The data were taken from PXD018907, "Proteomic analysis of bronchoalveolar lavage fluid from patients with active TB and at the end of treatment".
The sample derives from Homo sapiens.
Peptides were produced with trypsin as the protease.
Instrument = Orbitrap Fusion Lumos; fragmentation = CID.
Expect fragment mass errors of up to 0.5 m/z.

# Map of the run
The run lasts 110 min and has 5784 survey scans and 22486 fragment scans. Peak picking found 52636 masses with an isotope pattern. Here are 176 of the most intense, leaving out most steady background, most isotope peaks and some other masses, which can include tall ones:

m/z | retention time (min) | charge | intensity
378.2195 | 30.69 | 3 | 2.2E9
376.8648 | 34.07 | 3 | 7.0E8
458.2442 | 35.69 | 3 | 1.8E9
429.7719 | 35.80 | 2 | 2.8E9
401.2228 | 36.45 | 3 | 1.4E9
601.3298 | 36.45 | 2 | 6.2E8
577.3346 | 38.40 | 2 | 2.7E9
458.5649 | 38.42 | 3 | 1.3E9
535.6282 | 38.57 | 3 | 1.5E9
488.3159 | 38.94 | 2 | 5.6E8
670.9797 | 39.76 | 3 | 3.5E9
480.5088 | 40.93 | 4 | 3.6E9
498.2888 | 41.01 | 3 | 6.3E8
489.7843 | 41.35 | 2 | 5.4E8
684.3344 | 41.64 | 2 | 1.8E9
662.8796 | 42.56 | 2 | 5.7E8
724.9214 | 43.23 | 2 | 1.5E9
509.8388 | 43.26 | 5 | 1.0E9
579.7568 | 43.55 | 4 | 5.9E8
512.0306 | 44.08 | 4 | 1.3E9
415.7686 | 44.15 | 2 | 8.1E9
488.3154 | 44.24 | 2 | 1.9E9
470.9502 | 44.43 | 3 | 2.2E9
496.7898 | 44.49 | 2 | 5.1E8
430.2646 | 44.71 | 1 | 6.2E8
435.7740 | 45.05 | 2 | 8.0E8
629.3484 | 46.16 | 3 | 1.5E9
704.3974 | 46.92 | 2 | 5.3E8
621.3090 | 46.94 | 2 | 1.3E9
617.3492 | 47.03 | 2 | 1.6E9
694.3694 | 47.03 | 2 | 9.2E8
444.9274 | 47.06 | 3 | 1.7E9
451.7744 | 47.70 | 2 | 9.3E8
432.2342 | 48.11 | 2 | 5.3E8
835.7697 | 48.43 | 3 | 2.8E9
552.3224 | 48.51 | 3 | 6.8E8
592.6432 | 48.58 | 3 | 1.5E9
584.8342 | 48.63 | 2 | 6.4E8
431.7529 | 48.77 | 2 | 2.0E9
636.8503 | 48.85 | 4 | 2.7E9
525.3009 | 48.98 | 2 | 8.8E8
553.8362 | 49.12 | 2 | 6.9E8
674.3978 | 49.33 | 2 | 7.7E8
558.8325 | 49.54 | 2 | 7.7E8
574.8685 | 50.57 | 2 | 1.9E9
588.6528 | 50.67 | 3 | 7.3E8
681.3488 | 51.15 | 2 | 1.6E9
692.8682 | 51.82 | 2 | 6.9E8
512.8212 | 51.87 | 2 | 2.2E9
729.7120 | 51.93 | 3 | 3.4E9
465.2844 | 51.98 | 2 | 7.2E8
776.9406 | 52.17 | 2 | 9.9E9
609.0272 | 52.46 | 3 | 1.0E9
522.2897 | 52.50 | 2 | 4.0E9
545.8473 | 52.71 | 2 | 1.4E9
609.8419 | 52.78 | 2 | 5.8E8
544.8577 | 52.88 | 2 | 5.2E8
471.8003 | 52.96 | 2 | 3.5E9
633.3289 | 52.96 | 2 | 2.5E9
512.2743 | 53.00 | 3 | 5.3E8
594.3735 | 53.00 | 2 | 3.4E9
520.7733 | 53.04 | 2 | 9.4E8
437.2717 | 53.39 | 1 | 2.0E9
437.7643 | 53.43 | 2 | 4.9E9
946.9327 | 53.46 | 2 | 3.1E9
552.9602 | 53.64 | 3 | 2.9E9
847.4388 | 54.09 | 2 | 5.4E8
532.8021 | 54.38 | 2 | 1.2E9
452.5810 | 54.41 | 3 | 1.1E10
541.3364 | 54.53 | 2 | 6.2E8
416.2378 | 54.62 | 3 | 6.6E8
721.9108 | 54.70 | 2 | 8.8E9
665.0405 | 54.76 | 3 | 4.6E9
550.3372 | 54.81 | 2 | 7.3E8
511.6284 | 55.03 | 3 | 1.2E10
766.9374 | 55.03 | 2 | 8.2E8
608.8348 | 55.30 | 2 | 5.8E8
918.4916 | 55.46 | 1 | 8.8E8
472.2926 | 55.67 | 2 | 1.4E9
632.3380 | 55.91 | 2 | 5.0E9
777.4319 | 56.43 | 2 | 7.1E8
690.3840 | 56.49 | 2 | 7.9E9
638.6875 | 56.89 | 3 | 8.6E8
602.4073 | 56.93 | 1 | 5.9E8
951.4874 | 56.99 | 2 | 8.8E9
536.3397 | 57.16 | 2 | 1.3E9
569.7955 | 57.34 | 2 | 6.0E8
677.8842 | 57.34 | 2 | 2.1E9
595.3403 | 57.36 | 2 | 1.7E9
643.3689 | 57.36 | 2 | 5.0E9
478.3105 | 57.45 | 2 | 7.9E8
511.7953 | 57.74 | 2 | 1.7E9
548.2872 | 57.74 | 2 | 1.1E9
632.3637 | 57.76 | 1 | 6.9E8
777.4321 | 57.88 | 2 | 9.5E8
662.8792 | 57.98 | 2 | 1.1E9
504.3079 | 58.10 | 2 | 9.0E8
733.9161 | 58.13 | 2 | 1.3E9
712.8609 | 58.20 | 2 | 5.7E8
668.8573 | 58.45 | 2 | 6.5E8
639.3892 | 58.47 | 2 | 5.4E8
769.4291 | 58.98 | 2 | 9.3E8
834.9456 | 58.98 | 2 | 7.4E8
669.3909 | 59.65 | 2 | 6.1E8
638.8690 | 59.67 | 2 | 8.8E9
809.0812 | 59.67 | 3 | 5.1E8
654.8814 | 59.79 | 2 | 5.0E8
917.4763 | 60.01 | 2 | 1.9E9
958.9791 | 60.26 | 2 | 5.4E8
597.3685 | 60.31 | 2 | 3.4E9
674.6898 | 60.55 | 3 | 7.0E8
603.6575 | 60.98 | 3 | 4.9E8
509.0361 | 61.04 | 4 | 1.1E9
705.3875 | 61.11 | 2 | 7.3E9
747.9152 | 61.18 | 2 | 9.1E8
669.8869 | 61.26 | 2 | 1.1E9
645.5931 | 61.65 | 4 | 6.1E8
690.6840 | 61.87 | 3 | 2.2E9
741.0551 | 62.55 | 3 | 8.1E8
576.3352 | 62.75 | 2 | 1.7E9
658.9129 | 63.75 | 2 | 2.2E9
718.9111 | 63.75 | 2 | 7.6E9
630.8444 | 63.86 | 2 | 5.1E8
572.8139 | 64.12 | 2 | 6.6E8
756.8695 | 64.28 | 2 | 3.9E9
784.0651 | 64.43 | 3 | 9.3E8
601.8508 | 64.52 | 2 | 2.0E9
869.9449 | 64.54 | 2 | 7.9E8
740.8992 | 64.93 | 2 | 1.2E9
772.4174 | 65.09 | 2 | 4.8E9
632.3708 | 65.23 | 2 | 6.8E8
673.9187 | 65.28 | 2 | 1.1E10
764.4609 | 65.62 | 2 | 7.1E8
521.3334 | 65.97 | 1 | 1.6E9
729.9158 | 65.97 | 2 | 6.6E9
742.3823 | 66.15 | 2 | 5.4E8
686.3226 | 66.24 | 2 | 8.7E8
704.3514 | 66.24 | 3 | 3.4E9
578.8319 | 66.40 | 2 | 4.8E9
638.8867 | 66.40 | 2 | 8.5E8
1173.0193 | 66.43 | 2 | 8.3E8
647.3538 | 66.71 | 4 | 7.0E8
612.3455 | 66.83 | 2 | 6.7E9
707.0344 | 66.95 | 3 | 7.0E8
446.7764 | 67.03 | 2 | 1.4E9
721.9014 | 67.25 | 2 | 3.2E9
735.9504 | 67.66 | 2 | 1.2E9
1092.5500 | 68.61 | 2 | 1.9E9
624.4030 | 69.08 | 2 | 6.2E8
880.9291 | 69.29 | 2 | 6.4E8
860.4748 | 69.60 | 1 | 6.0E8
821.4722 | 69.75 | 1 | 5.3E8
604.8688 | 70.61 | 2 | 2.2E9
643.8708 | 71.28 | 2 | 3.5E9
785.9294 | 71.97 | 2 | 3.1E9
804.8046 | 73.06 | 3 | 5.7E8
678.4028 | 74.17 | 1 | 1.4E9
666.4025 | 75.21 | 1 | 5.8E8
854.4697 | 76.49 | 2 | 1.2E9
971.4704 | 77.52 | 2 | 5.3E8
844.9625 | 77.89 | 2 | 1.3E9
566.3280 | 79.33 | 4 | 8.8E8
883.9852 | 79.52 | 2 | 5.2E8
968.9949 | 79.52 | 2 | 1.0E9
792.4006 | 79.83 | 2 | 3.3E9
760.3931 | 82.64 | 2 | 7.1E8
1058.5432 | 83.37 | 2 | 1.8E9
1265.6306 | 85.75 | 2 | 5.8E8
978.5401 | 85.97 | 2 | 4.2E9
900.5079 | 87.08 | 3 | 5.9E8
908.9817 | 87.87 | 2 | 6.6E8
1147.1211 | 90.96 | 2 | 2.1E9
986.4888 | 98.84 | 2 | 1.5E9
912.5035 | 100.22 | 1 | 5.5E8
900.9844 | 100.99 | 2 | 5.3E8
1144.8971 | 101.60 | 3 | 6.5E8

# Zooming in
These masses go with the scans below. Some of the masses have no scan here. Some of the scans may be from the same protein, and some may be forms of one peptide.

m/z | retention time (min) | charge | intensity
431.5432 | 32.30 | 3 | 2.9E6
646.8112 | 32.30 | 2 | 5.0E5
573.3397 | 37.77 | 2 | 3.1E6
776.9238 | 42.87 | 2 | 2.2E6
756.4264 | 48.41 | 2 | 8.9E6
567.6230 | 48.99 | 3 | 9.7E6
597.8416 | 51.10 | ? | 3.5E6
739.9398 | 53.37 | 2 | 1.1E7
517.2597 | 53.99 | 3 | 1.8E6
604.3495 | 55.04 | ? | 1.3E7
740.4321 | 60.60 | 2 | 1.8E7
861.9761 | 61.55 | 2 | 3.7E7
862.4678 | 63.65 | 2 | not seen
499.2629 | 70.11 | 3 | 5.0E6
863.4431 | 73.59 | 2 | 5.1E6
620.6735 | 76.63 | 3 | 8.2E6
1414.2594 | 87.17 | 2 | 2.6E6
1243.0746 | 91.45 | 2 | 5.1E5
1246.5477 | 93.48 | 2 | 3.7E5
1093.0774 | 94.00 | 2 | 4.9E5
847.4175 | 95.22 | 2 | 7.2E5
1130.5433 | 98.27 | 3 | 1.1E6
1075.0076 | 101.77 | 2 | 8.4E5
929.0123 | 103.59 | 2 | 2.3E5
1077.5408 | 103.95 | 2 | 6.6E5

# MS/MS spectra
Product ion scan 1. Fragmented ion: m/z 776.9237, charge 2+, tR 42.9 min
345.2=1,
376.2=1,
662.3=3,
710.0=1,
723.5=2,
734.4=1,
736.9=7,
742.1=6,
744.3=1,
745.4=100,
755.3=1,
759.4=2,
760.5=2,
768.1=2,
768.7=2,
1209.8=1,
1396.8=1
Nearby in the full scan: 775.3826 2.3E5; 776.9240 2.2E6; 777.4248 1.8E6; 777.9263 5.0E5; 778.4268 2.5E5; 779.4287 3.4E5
Fragment annotation: 376.2 -> y1, 345.2 -> b1
Sequence: [TMT6plex]-DATGQM[Oxidation]NLTK[TMT6plex]
Confidence: 50%
Protein: Macrophage-capping protein (CAPG, P40121), if the peptide is right

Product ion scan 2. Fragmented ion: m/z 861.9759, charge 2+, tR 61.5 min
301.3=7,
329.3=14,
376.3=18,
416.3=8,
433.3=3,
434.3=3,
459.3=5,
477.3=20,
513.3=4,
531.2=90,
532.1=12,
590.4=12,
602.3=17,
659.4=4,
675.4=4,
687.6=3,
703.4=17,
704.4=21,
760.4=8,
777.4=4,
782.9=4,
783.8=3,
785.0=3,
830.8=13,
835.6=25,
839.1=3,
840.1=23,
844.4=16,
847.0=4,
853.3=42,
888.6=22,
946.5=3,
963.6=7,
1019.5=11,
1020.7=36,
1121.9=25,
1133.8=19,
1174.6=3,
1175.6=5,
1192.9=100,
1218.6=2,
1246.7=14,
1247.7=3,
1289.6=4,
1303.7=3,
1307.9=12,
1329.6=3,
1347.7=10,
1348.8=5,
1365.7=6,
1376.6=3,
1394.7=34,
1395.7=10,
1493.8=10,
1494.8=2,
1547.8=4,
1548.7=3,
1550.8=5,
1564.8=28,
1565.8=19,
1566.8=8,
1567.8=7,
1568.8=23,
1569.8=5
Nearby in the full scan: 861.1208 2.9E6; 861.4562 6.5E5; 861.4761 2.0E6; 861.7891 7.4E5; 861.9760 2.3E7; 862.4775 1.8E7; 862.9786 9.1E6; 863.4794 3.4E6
Fragment annotation: 376.3 -> y1, 477.3 -> y2, 590.4 -> y3, 704.4 -> y4, 835.6 -> y5, 963.6 -> y6, 1020.7 -> y7, 1121.9 -> y8, 1192.9 -> y9, 1307.9 -> y10, 1394.7 -> y11, 329.3 -> b1, 416.3 -> b2, 531.2 -> b3, 602.3 -> b4, 703.4 -> b5, 760.4 -> b6, 888.6 -> b7, 1019.5 -> b8, 1133.8 -> b9, 1246.7 -> b10, 1347.7 -> b11, 459.3 -> y2-H2O, 687.6 -> y4-NH3, 946.5 -> y6-NH3, 1174.6 -> y9-H2O, 1175.6 -> y9-NH3, 1289.6 -> y10-H2O, 1376.6 -> y11-H2O, 513.3 -> b3-H2O, 1329.6 -> b11-H2O, 301.3 -> a1, 675.4 -> a5, 1218.6 -> a10, 853.3 -> precursor-H2O++, 532.1 -> b3 iso1, 1247.7 -> b10 iso1, 1348.8 -> b11 iso1, 1395.7 -> y11 iso1
Sequence: [TMT6plex]-VSDATGQMNLTK[TMT6plex]
Confidence: 99%
Protein: Macrophage-capping protein (CAPG, P40121)

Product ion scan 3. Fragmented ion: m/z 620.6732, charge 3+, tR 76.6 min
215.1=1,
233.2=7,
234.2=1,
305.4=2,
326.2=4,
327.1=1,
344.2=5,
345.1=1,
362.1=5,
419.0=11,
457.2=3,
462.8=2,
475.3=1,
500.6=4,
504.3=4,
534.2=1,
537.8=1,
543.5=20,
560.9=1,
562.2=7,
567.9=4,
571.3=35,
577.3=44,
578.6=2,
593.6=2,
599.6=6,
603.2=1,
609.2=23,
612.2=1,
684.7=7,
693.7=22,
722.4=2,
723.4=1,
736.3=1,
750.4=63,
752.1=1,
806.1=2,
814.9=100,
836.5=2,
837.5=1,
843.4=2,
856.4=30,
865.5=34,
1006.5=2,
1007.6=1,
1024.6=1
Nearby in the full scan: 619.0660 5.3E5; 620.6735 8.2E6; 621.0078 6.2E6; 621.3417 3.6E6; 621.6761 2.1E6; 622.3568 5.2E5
Fragment annotation: 233.2 -> y2, 362.1 -> y3, 609.2 -> b3, 593.6 -> b8++, 693.7 -> b10++, 750.4 -> b11++, 814.9 -> b12++, 543.5 -> b12+++, 865.5 -> b13++, 577.3 -> b13+++, 344.2 -> y3-H2O, 457.2 -> y4-H2O, 419.0 -> b5++ or b9-H2O+++, 856.4 -> b13-NH3++ or b13-H2O++
Sequence: [TMT6plex]-HLEINPDHSIIETL
Confidence: 99%
Protein: Heat shock protein HSP 90-alpha (HSP90AA1, P07900)

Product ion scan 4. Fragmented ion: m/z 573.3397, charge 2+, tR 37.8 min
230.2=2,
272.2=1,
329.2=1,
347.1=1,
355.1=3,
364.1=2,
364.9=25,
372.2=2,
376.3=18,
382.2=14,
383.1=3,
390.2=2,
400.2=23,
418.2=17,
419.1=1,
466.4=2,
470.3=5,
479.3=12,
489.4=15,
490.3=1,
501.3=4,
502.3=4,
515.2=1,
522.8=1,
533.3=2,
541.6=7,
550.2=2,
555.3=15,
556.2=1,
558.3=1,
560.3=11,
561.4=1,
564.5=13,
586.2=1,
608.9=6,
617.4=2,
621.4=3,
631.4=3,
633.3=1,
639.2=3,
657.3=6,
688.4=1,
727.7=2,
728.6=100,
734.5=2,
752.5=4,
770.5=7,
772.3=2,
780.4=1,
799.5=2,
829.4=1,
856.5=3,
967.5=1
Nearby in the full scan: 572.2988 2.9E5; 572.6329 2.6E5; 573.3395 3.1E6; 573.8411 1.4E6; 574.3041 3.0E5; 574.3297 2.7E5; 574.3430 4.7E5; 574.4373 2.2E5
Fragment annotation: 376.3 -> y1, 489.4 -> y2, 560.3 -> y3, 631.4 -> y4, 728.6 -> y5, 364.9 -> y5++, 856.5 -> y7, 479.3 -> y8++, 418.2 -> b5, 657.3 -> b8, 770.5 -> b9, 470.3 -> y8-H2O++, 400.2 -> b5-H2O, 639.2 -> b8-H2O, 752.5 -> b9-H2O, 564.5 -> precursor-H2O++, 419.1 -> b5 iso1, 490.3 -> y2 iso1, 561.4 -> y3 iso1
Sequence: TSTGAPAAIK[TMT6plex]
Confidence: 99%
Protein: Macrophage-capping protein (CAPG, P40121)

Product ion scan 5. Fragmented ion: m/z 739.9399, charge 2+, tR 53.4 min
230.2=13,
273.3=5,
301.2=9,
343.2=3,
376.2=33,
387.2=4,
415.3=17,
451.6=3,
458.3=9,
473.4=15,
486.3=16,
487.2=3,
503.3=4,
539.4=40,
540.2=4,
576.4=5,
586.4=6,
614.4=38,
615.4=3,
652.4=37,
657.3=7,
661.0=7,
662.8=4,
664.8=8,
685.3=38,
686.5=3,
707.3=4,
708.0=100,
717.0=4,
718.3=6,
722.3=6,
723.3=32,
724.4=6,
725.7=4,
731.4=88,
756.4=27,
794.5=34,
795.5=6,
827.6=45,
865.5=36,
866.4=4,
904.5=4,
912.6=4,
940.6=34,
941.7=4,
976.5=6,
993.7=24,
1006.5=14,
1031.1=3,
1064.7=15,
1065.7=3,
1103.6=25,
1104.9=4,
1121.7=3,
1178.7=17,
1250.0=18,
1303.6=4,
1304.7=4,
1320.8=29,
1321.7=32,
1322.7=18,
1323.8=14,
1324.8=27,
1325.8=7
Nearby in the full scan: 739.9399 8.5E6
Fragment annotation: 376.2 -> y1, 539.4 -> y2, 652.4 -> y3, 723.3 -> y4, 794.5 -> y5, 865.5 -> y6, 993.7 -> y7, 1064.7 -> y8, 1178.7 -> y9, 301.2 -> b1, 415.3 -> b2, 486.3 -> b3, 614.4 -> b4, 685.3 -> b5, 756.4 -> b6, 827.6 -> b7, 940.6 -> b8, 1103.6 -> b9, 273.3 -> a1, 387.2 -> a2, 458.3 -> a3, 586.4 -> a4, 657.3 -> a5, 912.6 -> a8, 731.4 -> precursor-H2O++, 487.2 -> b3 iso1, 540.2 -> y2 iso1, 615.4 -> b4 iso1, 686.5 -> b5 iso1, 724.4 -> y4 iso1, 795.5 -> y5 iso1, 866.4 -> y6 iso1, 941.7 -> b8 iso1, 1065.7 -> y8 iso1
Sequence: [TMT6plex]-ANAQAAALYK[TMT6plex]
Confidence: 99%
Protein: Macrophage-capping protein (CAPG, P40121)

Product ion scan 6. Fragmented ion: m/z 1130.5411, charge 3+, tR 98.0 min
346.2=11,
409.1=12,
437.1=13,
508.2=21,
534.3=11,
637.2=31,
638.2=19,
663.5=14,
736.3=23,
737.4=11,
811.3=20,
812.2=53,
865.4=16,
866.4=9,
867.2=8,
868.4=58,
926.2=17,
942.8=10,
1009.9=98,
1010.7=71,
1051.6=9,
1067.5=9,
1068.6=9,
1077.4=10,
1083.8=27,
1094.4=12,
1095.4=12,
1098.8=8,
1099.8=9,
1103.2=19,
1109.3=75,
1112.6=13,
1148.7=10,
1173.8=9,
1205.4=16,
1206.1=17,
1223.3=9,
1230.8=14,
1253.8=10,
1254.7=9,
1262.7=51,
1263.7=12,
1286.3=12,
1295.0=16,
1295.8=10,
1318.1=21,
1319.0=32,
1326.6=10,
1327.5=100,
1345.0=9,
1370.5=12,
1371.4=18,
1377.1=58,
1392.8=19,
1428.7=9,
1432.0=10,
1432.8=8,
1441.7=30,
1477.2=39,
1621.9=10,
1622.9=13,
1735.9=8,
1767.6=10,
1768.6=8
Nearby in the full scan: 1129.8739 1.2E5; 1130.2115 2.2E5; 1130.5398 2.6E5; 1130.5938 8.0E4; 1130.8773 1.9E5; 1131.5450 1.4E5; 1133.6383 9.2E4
Fragment annotation: 736.3 -> y4, 1735.9 -> y13, 868.4 -> y13++, 1109.3 -> b14++, 1230.8 -> b16++, 1173.8 -> y8 or b15++, 1319.0 -> b18-H2O++ or b18-NH3++, 1327.5 -> b6 or b18++
Sequence: [TMT6plex]-DC[Carbamidomethyl]K[TMT6plex]YDYVEVFDGENENGHFRGK[TMT6plex] and an aluminium ion in place of three protons (+23.958 Da), position not fixed by the fragments
Confidence: 40%
Protein: Neuropilin-1 (NRP1, O14786), if the peptide is right

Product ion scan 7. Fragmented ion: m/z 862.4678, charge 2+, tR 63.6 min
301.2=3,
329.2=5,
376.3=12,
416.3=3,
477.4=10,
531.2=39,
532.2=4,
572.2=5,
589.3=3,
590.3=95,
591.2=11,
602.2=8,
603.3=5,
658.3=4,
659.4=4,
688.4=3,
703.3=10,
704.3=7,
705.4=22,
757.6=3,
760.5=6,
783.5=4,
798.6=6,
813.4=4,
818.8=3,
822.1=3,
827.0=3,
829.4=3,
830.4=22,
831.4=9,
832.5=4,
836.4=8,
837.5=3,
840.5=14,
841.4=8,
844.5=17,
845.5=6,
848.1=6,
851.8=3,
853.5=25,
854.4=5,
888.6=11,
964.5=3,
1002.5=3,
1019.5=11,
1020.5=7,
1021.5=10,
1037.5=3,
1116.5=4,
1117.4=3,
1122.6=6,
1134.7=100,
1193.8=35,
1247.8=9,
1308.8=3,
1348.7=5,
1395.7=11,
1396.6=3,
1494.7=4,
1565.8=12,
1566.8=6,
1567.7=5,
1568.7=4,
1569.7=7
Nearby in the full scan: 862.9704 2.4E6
Against scan 2, this peptide measures about 0.98 Da heavier. Shared peaks include that scan's b4, b5, b6, b7, b8, y1, y2 and y3.
Fragment annotation: 376.3 -> y1, 477.4 -> y2, 590.3 -> y3, 705.4 -> y4, 836.4 -> y5, 964.5 -> y6, 1021.5 -> y7, 1122.6 -> y8, 1193.8 -> y9, 1308.8 -> y10, 1395.7 -> y11, 329.2 -> b1, 416.3 -> b2, 531.2 -> b3, 602.2 -> b4, 703.3 -> b5, 760.5 -> b6, 888.6 -> b7, 1019.5 -> b8, 1134.7 -> b9, 1247.8 -> b10, 1348.7 -> b11, 688.4 -> y4-NH3, 1002.5 -> b8-NH3, 1116.5 -> b9-H2O, 301.2 -> a1, 853.5 -> precursor-H2O++, 532.2 -> b3 iso1, 591.2 -> y3 iso1, 837.5 -> y5 iso1, 1020.5 -> b8 iso1, 1396.6 -> y11 iso1
Sequence: [TMT6plex]-VSDATGQMN[Deamidated]LTK[TMT6plex]
Confidence: 99%
Protein: Macrophage-capping protein (CAPG, P40121)

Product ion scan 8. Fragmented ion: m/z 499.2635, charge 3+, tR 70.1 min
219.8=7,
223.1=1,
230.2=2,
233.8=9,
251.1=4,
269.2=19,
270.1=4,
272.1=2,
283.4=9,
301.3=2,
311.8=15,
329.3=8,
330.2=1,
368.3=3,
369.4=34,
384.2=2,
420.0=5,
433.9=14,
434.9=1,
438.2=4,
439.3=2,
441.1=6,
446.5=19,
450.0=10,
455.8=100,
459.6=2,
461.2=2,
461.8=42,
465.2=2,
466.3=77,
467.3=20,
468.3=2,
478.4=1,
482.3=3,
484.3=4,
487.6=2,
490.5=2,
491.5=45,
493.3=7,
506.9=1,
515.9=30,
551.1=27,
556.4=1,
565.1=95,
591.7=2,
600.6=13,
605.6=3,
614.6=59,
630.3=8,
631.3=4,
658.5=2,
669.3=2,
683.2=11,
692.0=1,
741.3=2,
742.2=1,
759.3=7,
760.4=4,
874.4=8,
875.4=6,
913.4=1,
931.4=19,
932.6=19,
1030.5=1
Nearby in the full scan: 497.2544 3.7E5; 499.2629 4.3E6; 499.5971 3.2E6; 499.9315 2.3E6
Fragment annotation: 269.2 -> y2, 368.3 -> y3, 630.3 -> y5, 759.3 -> y6, 874.4 -> y7, 931.4 -> y8, 1030.5 -> y9, 515.9 -> y9++, 329.3 -> b1, 233.8 -> b2++, 283.4 -> b3++, 311.8 -> b4++, 369.4 -> b5++, 433.9 -> b6++, 491.5 -> b7++, 565.1 -> b8++, 614.6 -> b9++, 683.2 -> b10++, 455.8 -> b10+++, 251.1 -> y2-H2O, 482.3 -> b7-H2O++, 466.3 -> b2 or y8++, 493.3 -> precursor-H2O+++, 631.3 -> y5 iso1, 760.4 -> y6 iso1
Sequence: [TMT6plex]-VHVGDEDFVHL
Confidence: 99%
Protein: Cystatin-B (CSTB, P04080)

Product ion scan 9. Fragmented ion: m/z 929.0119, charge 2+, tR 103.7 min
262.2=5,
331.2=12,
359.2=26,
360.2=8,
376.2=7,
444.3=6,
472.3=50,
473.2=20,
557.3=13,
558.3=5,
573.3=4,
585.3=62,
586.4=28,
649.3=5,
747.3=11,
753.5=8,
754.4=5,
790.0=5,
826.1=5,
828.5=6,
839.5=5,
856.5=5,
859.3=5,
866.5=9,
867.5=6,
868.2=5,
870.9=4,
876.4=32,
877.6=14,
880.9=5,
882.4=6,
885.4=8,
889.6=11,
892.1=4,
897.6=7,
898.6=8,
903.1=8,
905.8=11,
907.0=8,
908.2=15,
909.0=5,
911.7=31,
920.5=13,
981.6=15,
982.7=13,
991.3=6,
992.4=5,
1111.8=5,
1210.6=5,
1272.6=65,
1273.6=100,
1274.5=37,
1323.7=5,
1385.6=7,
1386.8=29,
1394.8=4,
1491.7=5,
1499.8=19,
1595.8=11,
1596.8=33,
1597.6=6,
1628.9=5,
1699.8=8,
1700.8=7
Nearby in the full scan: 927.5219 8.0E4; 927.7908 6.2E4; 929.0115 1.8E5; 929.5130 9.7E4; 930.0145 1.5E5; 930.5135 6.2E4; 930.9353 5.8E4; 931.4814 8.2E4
Fragment annotation: 262.2 -> y2, 747.3 -> y7, 876.4 -> y8, 991.3 -> y9, 1272.6 -> y12, 1385.6 -> y13, 359.2 -> b1, 472.3 -> b2, 585.3 -> b3, 753.5 -> b5, 866.5 -> b6, 981.6 -> b7, 1595.8 -> b13, 859.3 -> y8-NH3, 331.2 -> a1, 444.3 -> a2, 557.3 -> a3, 473.2 -> b2 iso1, 586.4 -> b3 iso1, 754.4 -> b5 iso1, 867.5 -> b6 iso1
Sequence: [TMT6plex]-ELLPALDEVLASDSR
Confidence: 99%
Protein: Alpha-N-acetylglucosaminidase (NAGLU, P54802)

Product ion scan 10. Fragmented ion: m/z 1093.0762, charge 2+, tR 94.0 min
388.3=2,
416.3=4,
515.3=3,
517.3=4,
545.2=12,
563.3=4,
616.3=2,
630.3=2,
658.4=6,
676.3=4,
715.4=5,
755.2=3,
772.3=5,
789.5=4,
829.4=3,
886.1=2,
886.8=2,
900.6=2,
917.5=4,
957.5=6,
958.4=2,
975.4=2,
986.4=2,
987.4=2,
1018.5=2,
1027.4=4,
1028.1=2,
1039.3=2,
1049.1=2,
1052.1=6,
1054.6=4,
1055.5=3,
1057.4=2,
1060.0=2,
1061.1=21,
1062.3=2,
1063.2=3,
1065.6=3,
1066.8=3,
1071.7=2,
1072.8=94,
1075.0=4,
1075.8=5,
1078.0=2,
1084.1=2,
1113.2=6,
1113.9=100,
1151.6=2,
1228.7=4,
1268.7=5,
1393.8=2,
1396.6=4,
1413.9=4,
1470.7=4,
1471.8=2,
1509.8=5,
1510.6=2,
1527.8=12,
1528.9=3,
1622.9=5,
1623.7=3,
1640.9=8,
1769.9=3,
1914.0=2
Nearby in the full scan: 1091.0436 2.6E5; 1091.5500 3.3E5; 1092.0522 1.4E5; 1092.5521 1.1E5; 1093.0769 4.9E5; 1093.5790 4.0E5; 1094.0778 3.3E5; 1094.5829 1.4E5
Fragment annotation: 563.3 -> y5, 676.3 -> y6, 789.5 -> y7, 917.5 -> y8, 1228.7 -> y11, 1470.7 -> y14, 1527.8 -> y15, 1640.9 -> y16, 1769.9 -> y17, 416.3 -> b2, 545.2 -> b3, 715.4 -> b5, 772.3 -> b6, 829.4 -> b7, 957.5 -> b8, 1072.8 -> b9, 1268.7 -> b11, 1396.6 -> b12, 1914.0 -> b17, 1054.6 -> b9-H2O, 1151.6 -> b10-H2O, 388.3 -> a2, 517.3 -> a3, 630.3 -> a4, 958.4 -> b8 iso1, 1471.8 -> y14 iso1, 1528.9 -> y15 iso1
Sequence: [TMT6plex]-GEELGGGQDPVQLLSGFPR
Confidence: 99%
Protein: UBX domain-containing protein 1 (UBXN1, Q04323)

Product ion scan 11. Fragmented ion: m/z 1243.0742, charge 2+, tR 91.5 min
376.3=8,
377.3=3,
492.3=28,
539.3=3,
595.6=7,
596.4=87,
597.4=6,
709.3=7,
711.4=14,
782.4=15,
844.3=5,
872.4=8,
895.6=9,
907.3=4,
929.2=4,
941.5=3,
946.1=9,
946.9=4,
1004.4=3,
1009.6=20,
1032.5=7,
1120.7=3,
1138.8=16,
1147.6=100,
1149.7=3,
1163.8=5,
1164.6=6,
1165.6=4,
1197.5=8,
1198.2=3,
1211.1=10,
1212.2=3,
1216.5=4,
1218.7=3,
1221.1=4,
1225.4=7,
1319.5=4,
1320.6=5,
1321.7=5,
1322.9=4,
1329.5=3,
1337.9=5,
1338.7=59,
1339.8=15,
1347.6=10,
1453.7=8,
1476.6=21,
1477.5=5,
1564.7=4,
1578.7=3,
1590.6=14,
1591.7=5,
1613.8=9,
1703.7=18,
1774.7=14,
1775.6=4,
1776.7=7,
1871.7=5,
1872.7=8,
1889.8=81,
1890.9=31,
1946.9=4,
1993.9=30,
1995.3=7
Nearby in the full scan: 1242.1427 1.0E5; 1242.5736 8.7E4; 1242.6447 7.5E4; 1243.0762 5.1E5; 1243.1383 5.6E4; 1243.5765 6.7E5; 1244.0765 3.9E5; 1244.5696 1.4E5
Fragment annotation: 376.3 -> y1, 539.3 -> y2, 596.4 -> y3, 711.4 -> y4, 782.4 -> y5, 895.6 -> y6, 1009.6 -> y7, 1338.7 -> y10, 1453.7 -> y11, 1613.8 -> y12, 1776.7 -> y13, 1993.9 -> y15, 377.3 -> b1, 492.3 -> b2, 709.3 -> b4, 872.4 -> b5, 1032.5 -> b6, 1147.6 -> b7, 1347.6 -> b9, 1476.6 -> b10, 1590.6 -> b11, 1703.7 -> b12, 1774.7 -> b13, 1889.8 -> b14, 1946.9 -> b15, 1120.7 -> y8-H2O, 1320.6 -> y10-H2O, 1321.7 -> y10-NH3, 1216.5 -> b8-H2O, 1329.5 -> b9-H2O, 1871.7 -> b14-H2O, 1872.7 -> b14-NH3, 844.3 -> a5, 1004.4 -> a6, 1319.5 -> a9, 597.4 -> y3 iso1, 1339.8 -> y10 iso1, 1477.5 -> b10 iso1, 1591.7 -> b11 iso1, 1775.6 -> b13 iso1, 1890.9 -> b14 iso1
Sequence: [TMT6plex]-FDGC[Carbamidomethyl]YC[Carbamidomethyl]DSLENLADGYK[TMT6plex]
Confidence: 99%
Protein: Alpha-galactosidase A (GLA, P06280)

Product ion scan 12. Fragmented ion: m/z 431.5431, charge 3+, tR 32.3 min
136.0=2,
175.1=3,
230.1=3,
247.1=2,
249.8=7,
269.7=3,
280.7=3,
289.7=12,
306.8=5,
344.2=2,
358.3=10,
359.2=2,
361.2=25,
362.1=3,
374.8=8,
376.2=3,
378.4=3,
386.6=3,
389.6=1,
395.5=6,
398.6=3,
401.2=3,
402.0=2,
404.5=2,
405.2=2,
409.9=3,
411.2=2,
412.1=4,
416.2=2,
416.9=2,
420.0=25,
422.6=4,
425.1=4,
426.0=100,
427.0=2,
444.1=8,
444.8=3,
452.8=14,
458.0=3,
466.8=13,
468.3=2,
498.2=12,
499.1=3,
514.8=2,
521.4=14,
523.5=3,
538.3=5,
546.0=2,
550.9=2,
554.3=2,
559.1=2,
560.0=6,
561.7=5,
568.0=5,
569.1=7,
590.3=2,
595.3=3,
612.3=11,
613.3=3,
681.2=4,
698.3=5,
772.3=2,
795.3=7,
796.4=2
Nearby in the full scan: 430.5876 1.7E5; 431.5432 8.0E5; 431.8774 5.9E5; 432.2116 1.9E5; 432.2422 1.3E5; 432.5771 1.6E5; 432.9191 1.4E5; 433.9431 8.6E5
Fragment annotation: 175.1 -> y1, 361.2 -> y2, 498.2 -> y3, 612.3 -> y4, 772.3 -> y5, 386.6 -> y5++, 358.3 -> b1, 521.4 -> b2, 681.2 -> b3, 795.3 -> b4, 466.8 -> b5++, 426.0 -> precursor-H2O+++, 136.0 -> Y immonium, 359.2 -> b1 iso1, 362.1 -> y2 iso1, 499.1 -> y3 iso1, 613.3 -> y4 iso1, 796.4 -> b4 iso1
Sequence: [TMT6plex]-QYC[Carbamidomethyl]NHWR
Confidence: 99%
Protein: Alpha-galactosidase A (GLA, P06280)

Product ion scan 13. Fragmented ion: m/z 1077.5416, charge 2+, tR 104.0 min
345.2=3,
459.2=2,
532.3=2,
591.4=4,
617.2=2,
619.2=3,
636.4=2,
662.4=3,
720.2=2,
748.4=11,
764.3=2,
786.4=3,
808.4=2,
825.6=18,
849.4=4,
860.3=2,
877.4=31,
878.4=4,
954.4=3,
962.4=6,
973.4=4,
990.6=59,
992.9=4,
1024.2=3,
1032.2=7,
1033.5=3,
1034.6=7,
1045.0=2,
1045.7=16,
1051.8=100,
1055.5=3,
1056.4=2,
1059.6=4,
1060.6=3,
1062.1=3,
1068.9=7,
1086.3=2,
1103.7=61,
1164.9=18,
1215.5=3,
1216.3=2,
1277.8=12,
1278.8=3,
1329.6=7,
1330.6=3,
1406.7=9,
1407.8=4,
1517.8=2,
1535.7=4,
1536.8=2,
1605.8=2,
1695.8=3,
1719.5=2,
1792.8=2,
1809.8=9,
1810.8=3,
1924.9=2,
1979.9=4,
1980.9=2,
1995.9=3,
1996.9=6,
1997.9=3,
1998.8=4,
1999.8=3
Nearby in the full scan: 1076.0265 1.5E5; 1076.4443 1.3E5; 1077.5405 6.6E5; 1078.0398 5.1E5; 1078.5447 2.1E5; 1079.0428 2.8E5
Fragment annotation: 662.4 -> y5, 825.6 -> y6, 954.4 -> y7, 1051.8 -> y8, 1164.9 -> y9, 1277.8 -> y10, 1406.7 -> y11, 1535.7 -> y12, 1695.8 -> y13, 1809.8 -> y14, 345.2 -> b1, 459.2 -> b2, 619.2 -> b3, 748.4 -> b4, 877.4 -> b5, 990.6 -> b6, 1103.7 -> b7, 1329.6 -> b9, 1605.8 -> b11, 1979.9 -> b14, 532.3 -> y4-NH3, 808.4 -> y6-NH3, 1033.5 -> y8-H2O, 1034.6 -> y8-NH3, 1517.8 -> y12-H2O, 860.3 -> b5-NH3, 973.4 -> b6-NH3, 591.4 -> a3, 720.2 -> a4, 849.4 -> a5, 962.4 -> a6, 878.4 -> b5 iso1, 1278.8 -> y10 iso1, 1330.6 -> b9 iso1, 1407.8 -> y11 iso1, 1536.8 -> y12 iso1, 1810.8 -> y14 iso1, 1980.9 -> b14 iso1
Sequence: [TMT6plex]-DNC[Carbamidomethyl]EELIPEYLNFIR
Confidence: 99%
Protein: Heat shock protein HSP 90-alpha (HSP90AA1, P07900) (or a close relative)

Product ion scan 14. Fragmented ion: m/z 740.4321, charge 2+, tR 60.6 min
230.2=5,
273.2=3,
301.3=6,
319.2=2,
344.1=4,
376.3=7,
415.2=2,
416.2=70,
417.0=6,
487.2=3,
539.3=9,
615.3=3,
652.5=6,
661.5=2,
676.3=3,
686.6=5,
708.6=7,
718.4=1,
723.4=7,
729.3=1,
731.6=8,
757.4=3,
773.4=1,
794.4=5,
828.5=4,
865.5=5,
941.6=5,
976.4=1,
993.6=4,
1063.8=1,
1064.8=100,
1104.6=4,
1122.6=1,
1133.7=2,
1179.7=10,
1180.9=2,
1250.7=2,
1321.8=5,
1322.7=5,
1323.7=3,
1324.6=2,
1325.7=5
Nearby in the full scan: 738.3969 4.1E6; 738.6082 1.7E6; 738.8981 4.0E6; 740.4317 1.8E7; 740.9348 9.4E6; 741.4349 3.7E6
Against scan 5, this peptide measures about 0.98 Da heavier. Shared peaks include that scan's y1, y2, y3, y4, y5, y6, y7 and y8.
Fragment annotation: 376.3 -> y1, 539.3 -> y2, 652.5 -> y3, 723.4 -> y4, 794.4 -> y5, 865.5 -> y6, 993.6 -> y7, 1064.8 -> y8, 1179.7 -> y9, 301.3 -> b1, 416.2 -> b2, 487.2 -> b3, 615.3 -> b4, 757.4 -> b6, 828.5 -> b7, 941.6 -> b8, 1104.6 -> b9, 273.2 -> a1, 731.6 -> precursor-H2O++, 417.0 -> b2 iso1, 1180.9 -> y9 iso1
Sequence: [TMT6plex]-AN[Deamidated]AQAAALYK[TMT6plex]
Confidence: 98%
Protein: Macrophage-capping protein (CAPG, P40121)

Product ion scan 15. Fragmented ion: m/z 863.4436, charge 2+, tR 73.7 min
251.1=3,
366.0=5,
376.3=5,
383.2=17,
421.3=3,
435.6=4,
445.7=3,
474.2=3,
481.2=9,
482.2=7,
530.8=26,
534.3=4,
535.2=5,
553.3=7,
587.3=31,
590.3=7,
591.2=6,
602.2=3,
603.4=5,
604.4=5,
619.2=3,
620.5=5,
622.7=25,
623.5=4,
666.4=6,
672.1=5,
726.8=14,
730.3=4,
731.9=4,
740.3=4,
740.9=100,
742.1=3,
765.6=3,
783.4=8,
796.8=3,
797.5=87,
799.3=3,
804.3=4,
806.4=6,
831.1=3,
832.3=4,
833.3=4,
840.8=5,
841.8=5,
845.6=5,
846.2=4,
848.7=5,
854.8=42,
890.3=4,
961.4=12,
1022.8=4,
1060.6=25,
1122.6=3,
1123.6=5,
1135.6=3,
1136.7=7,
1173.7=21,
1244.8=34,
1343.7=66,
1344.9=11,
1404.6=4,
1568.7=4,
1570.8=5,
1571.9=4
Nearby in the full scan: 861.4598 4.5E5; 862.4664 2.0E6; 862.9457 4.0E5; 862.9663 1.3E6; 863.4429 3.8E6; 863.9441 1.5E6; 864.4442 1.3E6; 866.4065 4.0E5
Fragment annotation: 383.2 -> y3, 553.3 -> y5, 666.4 -> y6, 765.6 -> y7, 534.3 -> y10++, 474.2 -> b2, 602.2 -> b3, 730.3 -> b5, 890.3 -> b6, 961.4 -> b7, 1060.6 -> b8, 1173.7 -> b9, 1244.8 -> b10, 1343.7 -> b11, 740.9 -> b12++, 797.5 -> b13++, 854.8 -> precursor-H2O++, 1344.9 -> b11 iso1
Sequence: [TMT6plex]-DEQGAC[Carbamidomethyl]AVLAVHLN
Confidence: 99%
Protein: Macrophage-capping protein (CAPG, P40121)

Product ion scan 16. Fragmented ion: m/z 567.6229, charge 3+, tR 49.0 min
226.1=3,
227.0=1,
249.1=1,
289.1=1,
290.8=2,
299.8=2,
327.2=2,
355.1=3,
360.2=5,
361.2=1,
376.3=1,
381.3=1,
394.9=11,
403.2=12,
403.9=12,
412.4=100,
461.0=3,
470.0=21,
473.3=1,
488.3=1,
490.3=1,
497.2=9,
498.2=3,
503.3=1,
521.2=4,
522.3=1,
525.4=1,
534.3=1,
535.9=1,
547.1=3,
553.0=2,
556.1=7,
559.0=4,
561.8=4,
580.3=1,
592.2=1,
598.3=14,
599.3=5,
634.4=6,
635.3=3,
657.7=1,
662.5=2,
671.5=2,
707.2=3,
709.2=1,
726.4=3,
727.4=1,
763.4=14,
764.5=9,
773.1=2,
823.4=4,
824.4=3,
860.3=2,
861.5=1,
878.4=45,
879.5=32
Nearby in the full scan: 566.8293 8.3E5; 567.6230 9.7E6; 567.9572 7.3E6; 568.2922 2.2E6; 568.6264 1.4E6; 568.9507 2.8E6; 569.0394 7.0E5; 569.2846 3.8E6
Fragment annotation: 360.2 -> y3, 497.2 -> y4, 598.3 -> y5, 299.8 -> y5++, 726.4 -> y6, 823.4 -> y7, 412.4 -> y7++, 470.0 -> y8++, 521.2 -> b3, 763.4 -> b5, 878.4 -> b6, 403.2 -> y7-H2O++, 403.9 -> y7-NH3++, 361.2 -> y3 iso1, 498.2 -> y4 iso1, 522.3 -> b3 iso1, 599.3 -> y5 iso1, 727.4 -> y6 iso1, 879.5 -> b6 iso1
Sequence: [TMT6plex]-GFSLEDPQTHANR
Confidence: 99%
Protein: Heat shock protein HSP 90-alpha (HSP90AA1, P07900)

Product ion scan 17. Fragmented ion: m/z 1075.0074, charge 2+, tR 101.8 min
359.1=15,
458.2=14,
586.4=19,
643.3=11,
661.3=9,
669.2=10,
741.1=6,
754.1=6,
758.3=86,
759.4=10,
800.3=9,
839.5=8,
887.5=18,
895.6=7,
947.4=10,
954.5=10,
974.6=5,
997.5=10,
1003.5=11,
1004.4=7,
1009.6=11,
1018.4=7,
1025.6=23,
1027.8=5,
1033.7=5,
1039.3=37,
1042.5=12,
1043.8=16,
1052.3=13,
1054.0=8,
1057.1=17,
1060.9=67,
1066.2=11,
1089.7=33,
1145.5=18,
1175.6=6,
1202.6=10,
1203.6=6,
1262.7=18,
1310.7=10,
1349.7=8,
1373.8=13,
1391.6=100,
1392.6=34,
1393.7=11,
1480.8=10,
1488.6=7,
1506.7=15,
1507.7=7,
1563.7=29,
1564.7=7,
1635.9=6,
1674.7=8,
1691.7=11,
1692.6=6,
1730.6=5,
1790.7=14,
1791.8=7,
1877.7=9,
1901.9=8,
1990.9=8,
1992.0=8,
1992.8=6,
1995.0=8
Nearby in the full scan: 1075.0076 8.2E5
Fragment annotation: 669.2 -> y5, 800.3 -> y6, 947.4 -> y7, 1060.9 -> y8, 1175.6 -> y9, 1262.7 -> y10, 1391.6 -> y11, 1506.7 -> y12, 754.1 -> y12++, 1563.7 -> y13, 1691.7 -> y14, 1790.7 -> y15, 359.1 -> b1, 458.2 -> b2, 586.4 -> b3, 643.3 -> b4, 758.3 -> b5, 887.5 -> b6, 974.6 -> b7, 1089.7 -> b8, 1202.6 -> b9, 1349.7 -> b10, 1480.8 -> b11, 1730.6 -> b13, 1877.7 -> b14, 1042.5 -> y8-H2O, 1488.6 -> y12-H2O, 1674.7 -> y14-NH3, 1066.2 -> precursor-H2O++, 759.4 -> b5 iso1, 1203.6 -> b9 iso1, 1392.6 -> y11 iso1, 1507.7 -> y12 iso1, 1564.7 -> y13 iso1, 1692.6 -> y14 iso1, 1791.8 -> y15 iso1
Sequence: [TMT6plex]-EVQGN[Deamidated]ESDLFMSYFPR
Confidence: 99%
Protein: Macrophage-capping protein (CAPG, P40121)

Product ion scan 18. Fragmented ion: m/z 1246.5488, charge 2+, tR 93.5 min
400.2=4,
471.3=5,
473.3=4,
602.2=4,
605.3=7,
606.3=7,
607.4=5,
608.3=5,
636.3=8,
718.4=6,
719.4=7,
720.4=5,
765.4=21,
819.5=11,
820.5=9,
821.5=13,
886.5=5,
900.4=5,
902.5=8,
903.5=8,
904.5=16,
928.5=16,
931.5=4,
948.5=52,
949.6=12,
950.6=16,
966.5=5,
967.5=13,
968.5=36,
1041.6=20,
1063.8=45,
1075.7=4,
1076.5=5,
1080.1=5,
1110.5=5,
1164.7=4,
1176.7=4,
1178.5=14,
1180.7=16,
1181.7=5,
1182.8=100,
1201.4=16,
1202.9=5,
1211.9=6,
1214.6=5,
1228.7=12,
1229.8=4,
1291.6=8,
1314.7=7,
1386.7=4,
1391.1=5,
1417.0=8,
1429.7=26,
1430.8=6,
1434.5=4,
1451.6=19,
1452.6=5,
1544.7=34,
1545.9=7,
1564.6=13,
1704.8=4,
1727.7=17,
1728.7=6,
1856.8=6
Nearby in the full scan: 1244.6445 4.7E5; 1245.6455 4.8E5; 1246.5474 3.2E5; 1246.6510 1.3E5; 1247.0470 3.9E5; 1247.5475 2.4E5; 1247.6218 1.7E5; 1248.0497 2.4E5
Fragment annotation: 400.2 -> y3, 471.3 -> y4, 602.2 -> y5, 948.5 -> y7, 1178.5 -> y9, 1291.6 -> y10, 1451.6 -> y11, 1564.6 -> y12, 1727.7 -> y13, 1856.8 -> y14, 473.3 -> b3, 636.3 -> b4, 765.4 -> b5, 928.5 -> b6, 1041.6 -> b7, 1201.4 -> b8, 1314.7 -> b9, 1429.7 -> b10, 1544.7 -> b11, 1704.8 -> b12, 931.5 -> y7-NH3, 1434.5 -> y11-NH3, 900.4 -> a6, 949.6 -> y7 iso1, 1430.8 -> b10 iso1, 1452.6 -> y11 iso1, 1728.7 -> y13 iso1
Sequence: [TMT6plex]-DAGYEYLC[Carbamidomethyl]IDDC[Carbamidomethyl]WMAPQR
Confidence: 99%
Protein: Alpha-galactosidase A (GLA, P06280)

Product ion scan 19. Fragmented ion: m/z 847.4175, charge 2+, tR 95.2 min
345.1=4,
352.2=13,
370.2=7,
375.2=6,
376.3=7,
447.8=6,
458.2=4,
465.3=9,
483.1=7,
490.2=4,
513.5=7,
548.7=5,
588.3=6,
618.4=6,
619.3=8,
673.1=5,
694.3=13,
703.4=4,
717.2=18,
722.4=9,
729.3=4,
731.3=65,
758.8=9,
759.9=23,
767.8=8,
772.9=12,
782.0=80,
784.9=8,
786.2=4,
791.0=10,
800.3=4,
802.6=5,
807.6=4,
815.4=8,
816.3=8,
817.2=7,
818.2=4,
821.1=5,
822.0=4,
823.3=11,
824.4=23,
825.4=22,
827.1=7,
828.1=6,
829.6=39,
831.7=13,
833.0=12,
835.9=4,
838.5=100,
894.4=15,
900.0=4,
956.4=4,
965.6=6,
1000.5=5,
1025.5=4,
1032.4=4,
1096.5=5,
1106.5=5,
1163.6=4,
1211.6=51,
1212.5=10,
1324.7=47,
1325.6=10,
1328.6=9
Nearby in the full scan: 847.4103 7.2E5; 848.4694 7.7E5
Fragment annotation: 370.2 -> y3, 800.3 -> y7, 1000.5 -> y9, 694.3 -> b4, 823.3 -> b5, 894.4 -> b6, 1025.5 -> b7, 1096.5 -> b8, 1211.6 -> b9, 1324.7 -> b10, 731.3 -> b11++, 782.0 -> b12++, 352.2 -> y3-H2O, 465.3 -> y4-H2O, 838.5 -> precursor-H2O++, 1212.5 -> b9 iso1, 1325.6 -> b10 iso1
Sequence: [TMT6plex]-TTFDEAMADLHTL
Confidence: 99%
Protein: 14-3-3 protein sigma (SFN, P31947)

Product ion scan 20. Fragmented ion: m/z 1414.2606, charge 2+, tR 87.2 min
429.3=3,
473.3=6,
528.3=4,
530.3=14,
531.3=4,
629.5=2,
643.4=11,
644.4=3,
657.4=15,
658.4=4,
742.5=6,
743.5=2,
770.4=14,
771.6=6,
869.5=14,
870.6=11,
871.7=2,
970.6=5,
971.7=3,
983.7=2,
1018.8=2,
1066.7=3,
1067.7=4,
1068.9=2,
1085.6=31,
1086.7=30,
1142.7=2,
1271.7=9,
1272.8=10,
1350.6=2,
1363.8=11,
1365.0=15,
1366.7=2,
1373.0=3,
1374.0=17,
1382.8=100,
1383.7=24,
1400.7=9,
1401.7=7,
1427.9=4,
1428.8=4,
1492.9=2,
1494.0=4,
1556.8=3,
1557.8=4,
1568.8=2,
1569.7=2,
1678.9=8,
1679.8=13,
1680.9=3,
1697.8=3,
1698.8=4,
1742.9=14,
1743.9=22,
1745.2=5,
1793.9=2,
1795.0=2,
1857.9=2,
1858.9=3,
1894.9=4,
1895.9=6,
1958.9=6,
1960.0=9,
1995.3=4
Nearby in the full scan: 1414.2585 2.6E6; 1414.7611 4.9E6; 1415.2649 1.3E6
Fragment annotation: 473.3 -> y2, 530.3 -> y3, 643.4 -> y4, 742.5 -> y5, 870.6 -> y6, 983.7 -> y7, 1427.9 -> y11, 1556.8 -> y12, 1742.9 -> y14, 1857.9 -> y15, 1958.9 -> y16, 429.3 -> b2, 528.3 -> b3, 657.4 -> b4, 770.4 -> b5, 869.5 -> b6, 970.6 -> b7, 1085.6 -> b8, 1142.7 -> b9, 1271.7 -> b10, 1400.7 -> b11, 1568.8 -> b13, 1697.8 -> b14, 1067.7 -> b8-H2O, 1382.8 -> b11-H2O, 1679.8 -> b14-H2O, 629.5 -> a4, 531.3 -> y3 iso1, 644.4 -> y4 iso1, 658.4 -> b4 iso1, 743.5 -> y5 iso1, 771.6 -> b5 iso1, 871.7 -> y6 iso1, 971.7 -> b7 iso1, 1383.7 -> b11-H2O iso1, 1401.7 -> b11 iso1, 1428.8 -> y11 iso1, 1698.8 -> b14 iso1
Sequence: [TMT6plex]-AQVEIVTDGEEPAEM[Oxidation]IQVLGPK[TMT6plex]
Confidence: 99%
Protein: Macrophage-capping protein (CAPG, P40121)

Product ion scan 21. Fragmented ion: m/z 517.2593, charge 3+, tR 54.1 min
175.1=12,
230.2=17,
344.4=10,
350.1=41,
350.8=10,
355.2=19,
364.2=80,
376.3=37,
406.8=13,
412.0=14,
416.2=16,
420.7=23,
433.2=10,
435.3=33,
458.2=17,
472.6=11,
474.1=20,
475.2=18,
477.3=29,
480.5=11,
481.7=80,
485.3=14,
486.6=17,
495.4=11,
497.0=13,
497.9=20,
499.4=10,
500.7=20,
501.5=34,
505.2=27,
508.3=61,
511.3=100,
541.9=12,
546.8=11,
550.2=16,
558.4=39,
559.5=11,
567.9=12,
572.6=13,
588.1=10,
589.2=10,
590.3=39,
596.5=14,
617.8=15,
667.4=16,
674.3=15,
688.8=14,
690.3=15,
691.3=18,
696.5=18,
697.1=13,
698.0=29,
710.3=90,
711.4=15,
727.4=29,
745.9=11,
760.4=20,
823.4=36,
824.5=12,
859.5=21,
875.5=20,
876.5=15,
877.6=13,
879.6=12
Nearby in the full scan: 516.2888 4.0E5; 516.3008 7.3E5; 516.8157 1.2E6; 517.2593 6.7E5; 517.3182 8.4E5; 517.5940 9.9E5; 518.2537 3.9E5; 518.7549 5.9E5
Fragment annotation: 175.1 -> y1, 435.3 -> y3, 710.3 -> y5, 823.4 -> y6, 350.1 -> y8+++, 567.9 -> y9++, 416.2 -> b2, 590.3 -> b4, 727.4 -> b5, 364.2 -> b5++, 420.7 -> b6++, 500.7 -> b7++, 558.4 -> b8++, 688.8 -> b10++, 485.3 -> b3-H2O, 511.3 -> precursor-H2O+++, 711.4 -> y5 iso1, 824.5 -> y6 iso1
Sequence: [TMT6plex]-GESSHIC[Carbamidomethyl]DFIR
Confidence: 99%
Protein: Palmitoyl-protein thioesterase 1 (PPT1, P50897)

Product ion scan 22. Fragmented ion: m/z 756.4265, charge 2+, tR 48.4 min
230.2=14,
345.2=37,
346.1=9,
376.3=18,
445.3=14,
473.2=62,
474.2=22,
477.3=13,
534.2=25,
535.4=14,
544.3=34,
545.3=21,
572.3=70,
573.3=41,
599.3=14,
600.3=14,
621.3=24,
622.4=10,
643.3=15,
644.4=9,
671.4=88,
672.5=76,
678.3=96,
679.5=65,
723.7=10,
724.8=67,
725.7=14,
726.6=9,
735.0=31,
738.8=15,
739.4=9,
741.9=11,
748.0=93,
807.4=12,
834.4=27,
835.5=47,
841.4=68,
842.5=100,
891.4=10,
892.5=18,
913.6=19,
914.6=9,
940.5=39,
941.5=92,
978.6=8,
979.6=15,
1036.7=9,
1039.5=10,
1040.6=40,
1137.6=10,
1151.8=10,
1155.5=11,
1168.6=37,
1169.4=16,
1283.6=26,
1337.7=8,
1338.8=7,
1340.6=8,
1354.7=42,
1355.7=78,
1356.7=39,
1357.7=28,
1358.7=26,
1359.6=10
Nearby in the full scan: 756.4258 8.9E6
Fragment annotation: 376.3 -> y1, 477.3 -> y2, 534.2 -> y3, 621.3 -> y4, 678.3 -> y5, 841.4 -> y6, 940.5 -> y7, 1039.5 -> y8, 345.2 -> b1, 473.2 -> b2, 572.3 -> b3, 671.4 -> b4, 834.4 -> b5, 891.4 -> b6, 978.6 -> b7, 445.3 -> a2, 544.3 -> a3, 643.3 -> a4, 474.2 -> b2 iso1, 622.4 -> y4 iso1
Sequence: [TMT6plex]-DQVVYGSGTK[TMT6plex]
Confidence: 99%
Protein: Voltage-gated chloride channel TMC4 (TMC4, Q7Z404)

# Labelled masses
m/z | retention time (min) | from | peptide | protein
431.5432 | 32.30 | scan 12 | [TMT6plex]-QYC[Carbamidomethyl]NHWR | GLA
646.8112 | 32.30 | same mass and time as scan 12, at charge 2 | [TMT6plex]-QYC[Carbamidomethyl]NHWR | GLA
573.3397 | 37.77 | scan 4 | TSTGAPAAIK[TMT6plex] | CAPG
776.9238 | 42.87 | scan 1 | [TMT6plex]-DATGQM[Oxidation]NLTK[TMT6plex] (only a guess) | CAPG, if the peptide is right
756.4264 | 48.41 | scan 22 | [TMT6plex]-DQVVYGSGTK[TMT6plex] | TMC4
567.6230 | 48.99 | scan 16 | [TMT6plex]-GFSLEDPQTHANR | HSP90AA1
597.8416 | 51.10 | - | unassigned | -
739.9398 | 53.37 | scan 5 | [TMT6plex]-ANAQAAALYK[TMT6plex] | CAPG
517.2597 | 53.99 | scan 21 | [TMT6plex]-GESSHIC[Carbamidomethyl]DFIR | PPT1
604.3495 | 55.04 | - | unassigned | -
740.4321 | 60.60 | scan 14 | [TMT6plex]-AN[Deamidated]AQAAALYK[TMT6plex] | CAPG
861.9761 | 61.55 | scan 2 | [TMT6plex]-VSDATGQMNLTK[TMT6plex] | CAPG
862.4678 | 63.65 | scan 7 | [TMT6plex]-VSDATGQMN[Deamidated]LTK[TMT6plex] | CAPG
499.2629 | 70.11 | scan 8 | [TMT6plex]-VHVGDEDFVHL | CSTB
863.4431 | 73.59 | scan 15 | [TMT6plex]-DEQGAC[Carbamidomethyl]AVLAVHLN | CAPG
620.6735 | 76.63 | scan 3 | [TMT6plex]-HLEINPDHSIIETL | HSP90AA1
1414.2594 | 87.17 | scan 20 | [TMT6plex]-AQVEIVTDGEEPAEM[Oxidation]IQVLGPK[TMT6plex] | CAPG
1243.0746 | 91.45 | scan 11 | [TMT6plex]-FDGC[Carbamidomethyl]YC[Carbamidomethyl]DSLENLADGYK[TMT6plex] | GLA
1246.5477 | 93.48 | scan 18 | [TMT6plex]-DAGYEYLC[Carbamidomethyl]IDDC[Carbamidomethyl]WMAPQR | GLA
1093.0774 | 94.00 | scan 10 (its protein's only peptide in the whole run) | [TMT6plex]-GEELGGGQDPVQLLSGFPR | UBXN1 (rests on one peptide)
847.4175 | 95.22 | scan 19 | [TMT6plex]-TTFDEAMADLHTL | SFN
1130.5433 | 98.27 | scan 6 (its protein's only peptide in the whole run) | [TMT6plex]-DC[Carbamidomethyl]K[TMT6plex]YDYVEVFDGENENGHFRGK[TMT6plex] with an aluminium ion in place of three protons (+23.958 Da) (unlocalised) (only a guess) | NRP1, if the peptide is right (rests on one peptide)
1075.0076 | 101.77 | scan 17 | [TMT6plex]-EVQGN[Deamidated]ESDLFMSYFPR | CAPG
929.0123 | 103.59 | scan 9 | [TMT6plex]-ELLPALDEVLASDSR | NAGLU
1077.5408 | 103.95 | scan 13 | [TMT6plex]-DNC[Carbamidomethyl]EELIPEYLNFIR | HSP90AA1 (or a close relative)

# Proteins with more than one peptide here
- Scans 2, 4, 5, 7, 14, 15, 17 and 20: 6 peptides of Macrophage-capping protein (CAPG, P40121). These scans cover residues 72-85, 97-112, 128-137, 206-227 and 244-265 of its 348 residues. Scan 1 may belong here too.
- Scans 3, 13 and 16: 3 peptides of Heat shock protein HSP 90-alpha (HSP90AA1, P07900). These scans cover residues 372-386, 633-646 and 675-687 of its 732 residues. 1 of the peptides could also come from a close relative.
- Scans 11, 12 and 18: 3 peptides of Alpha-galactosidase A (GLA, P06280). These scans cover residues 83-100, 169-185 and 221-227 of its 429 residues.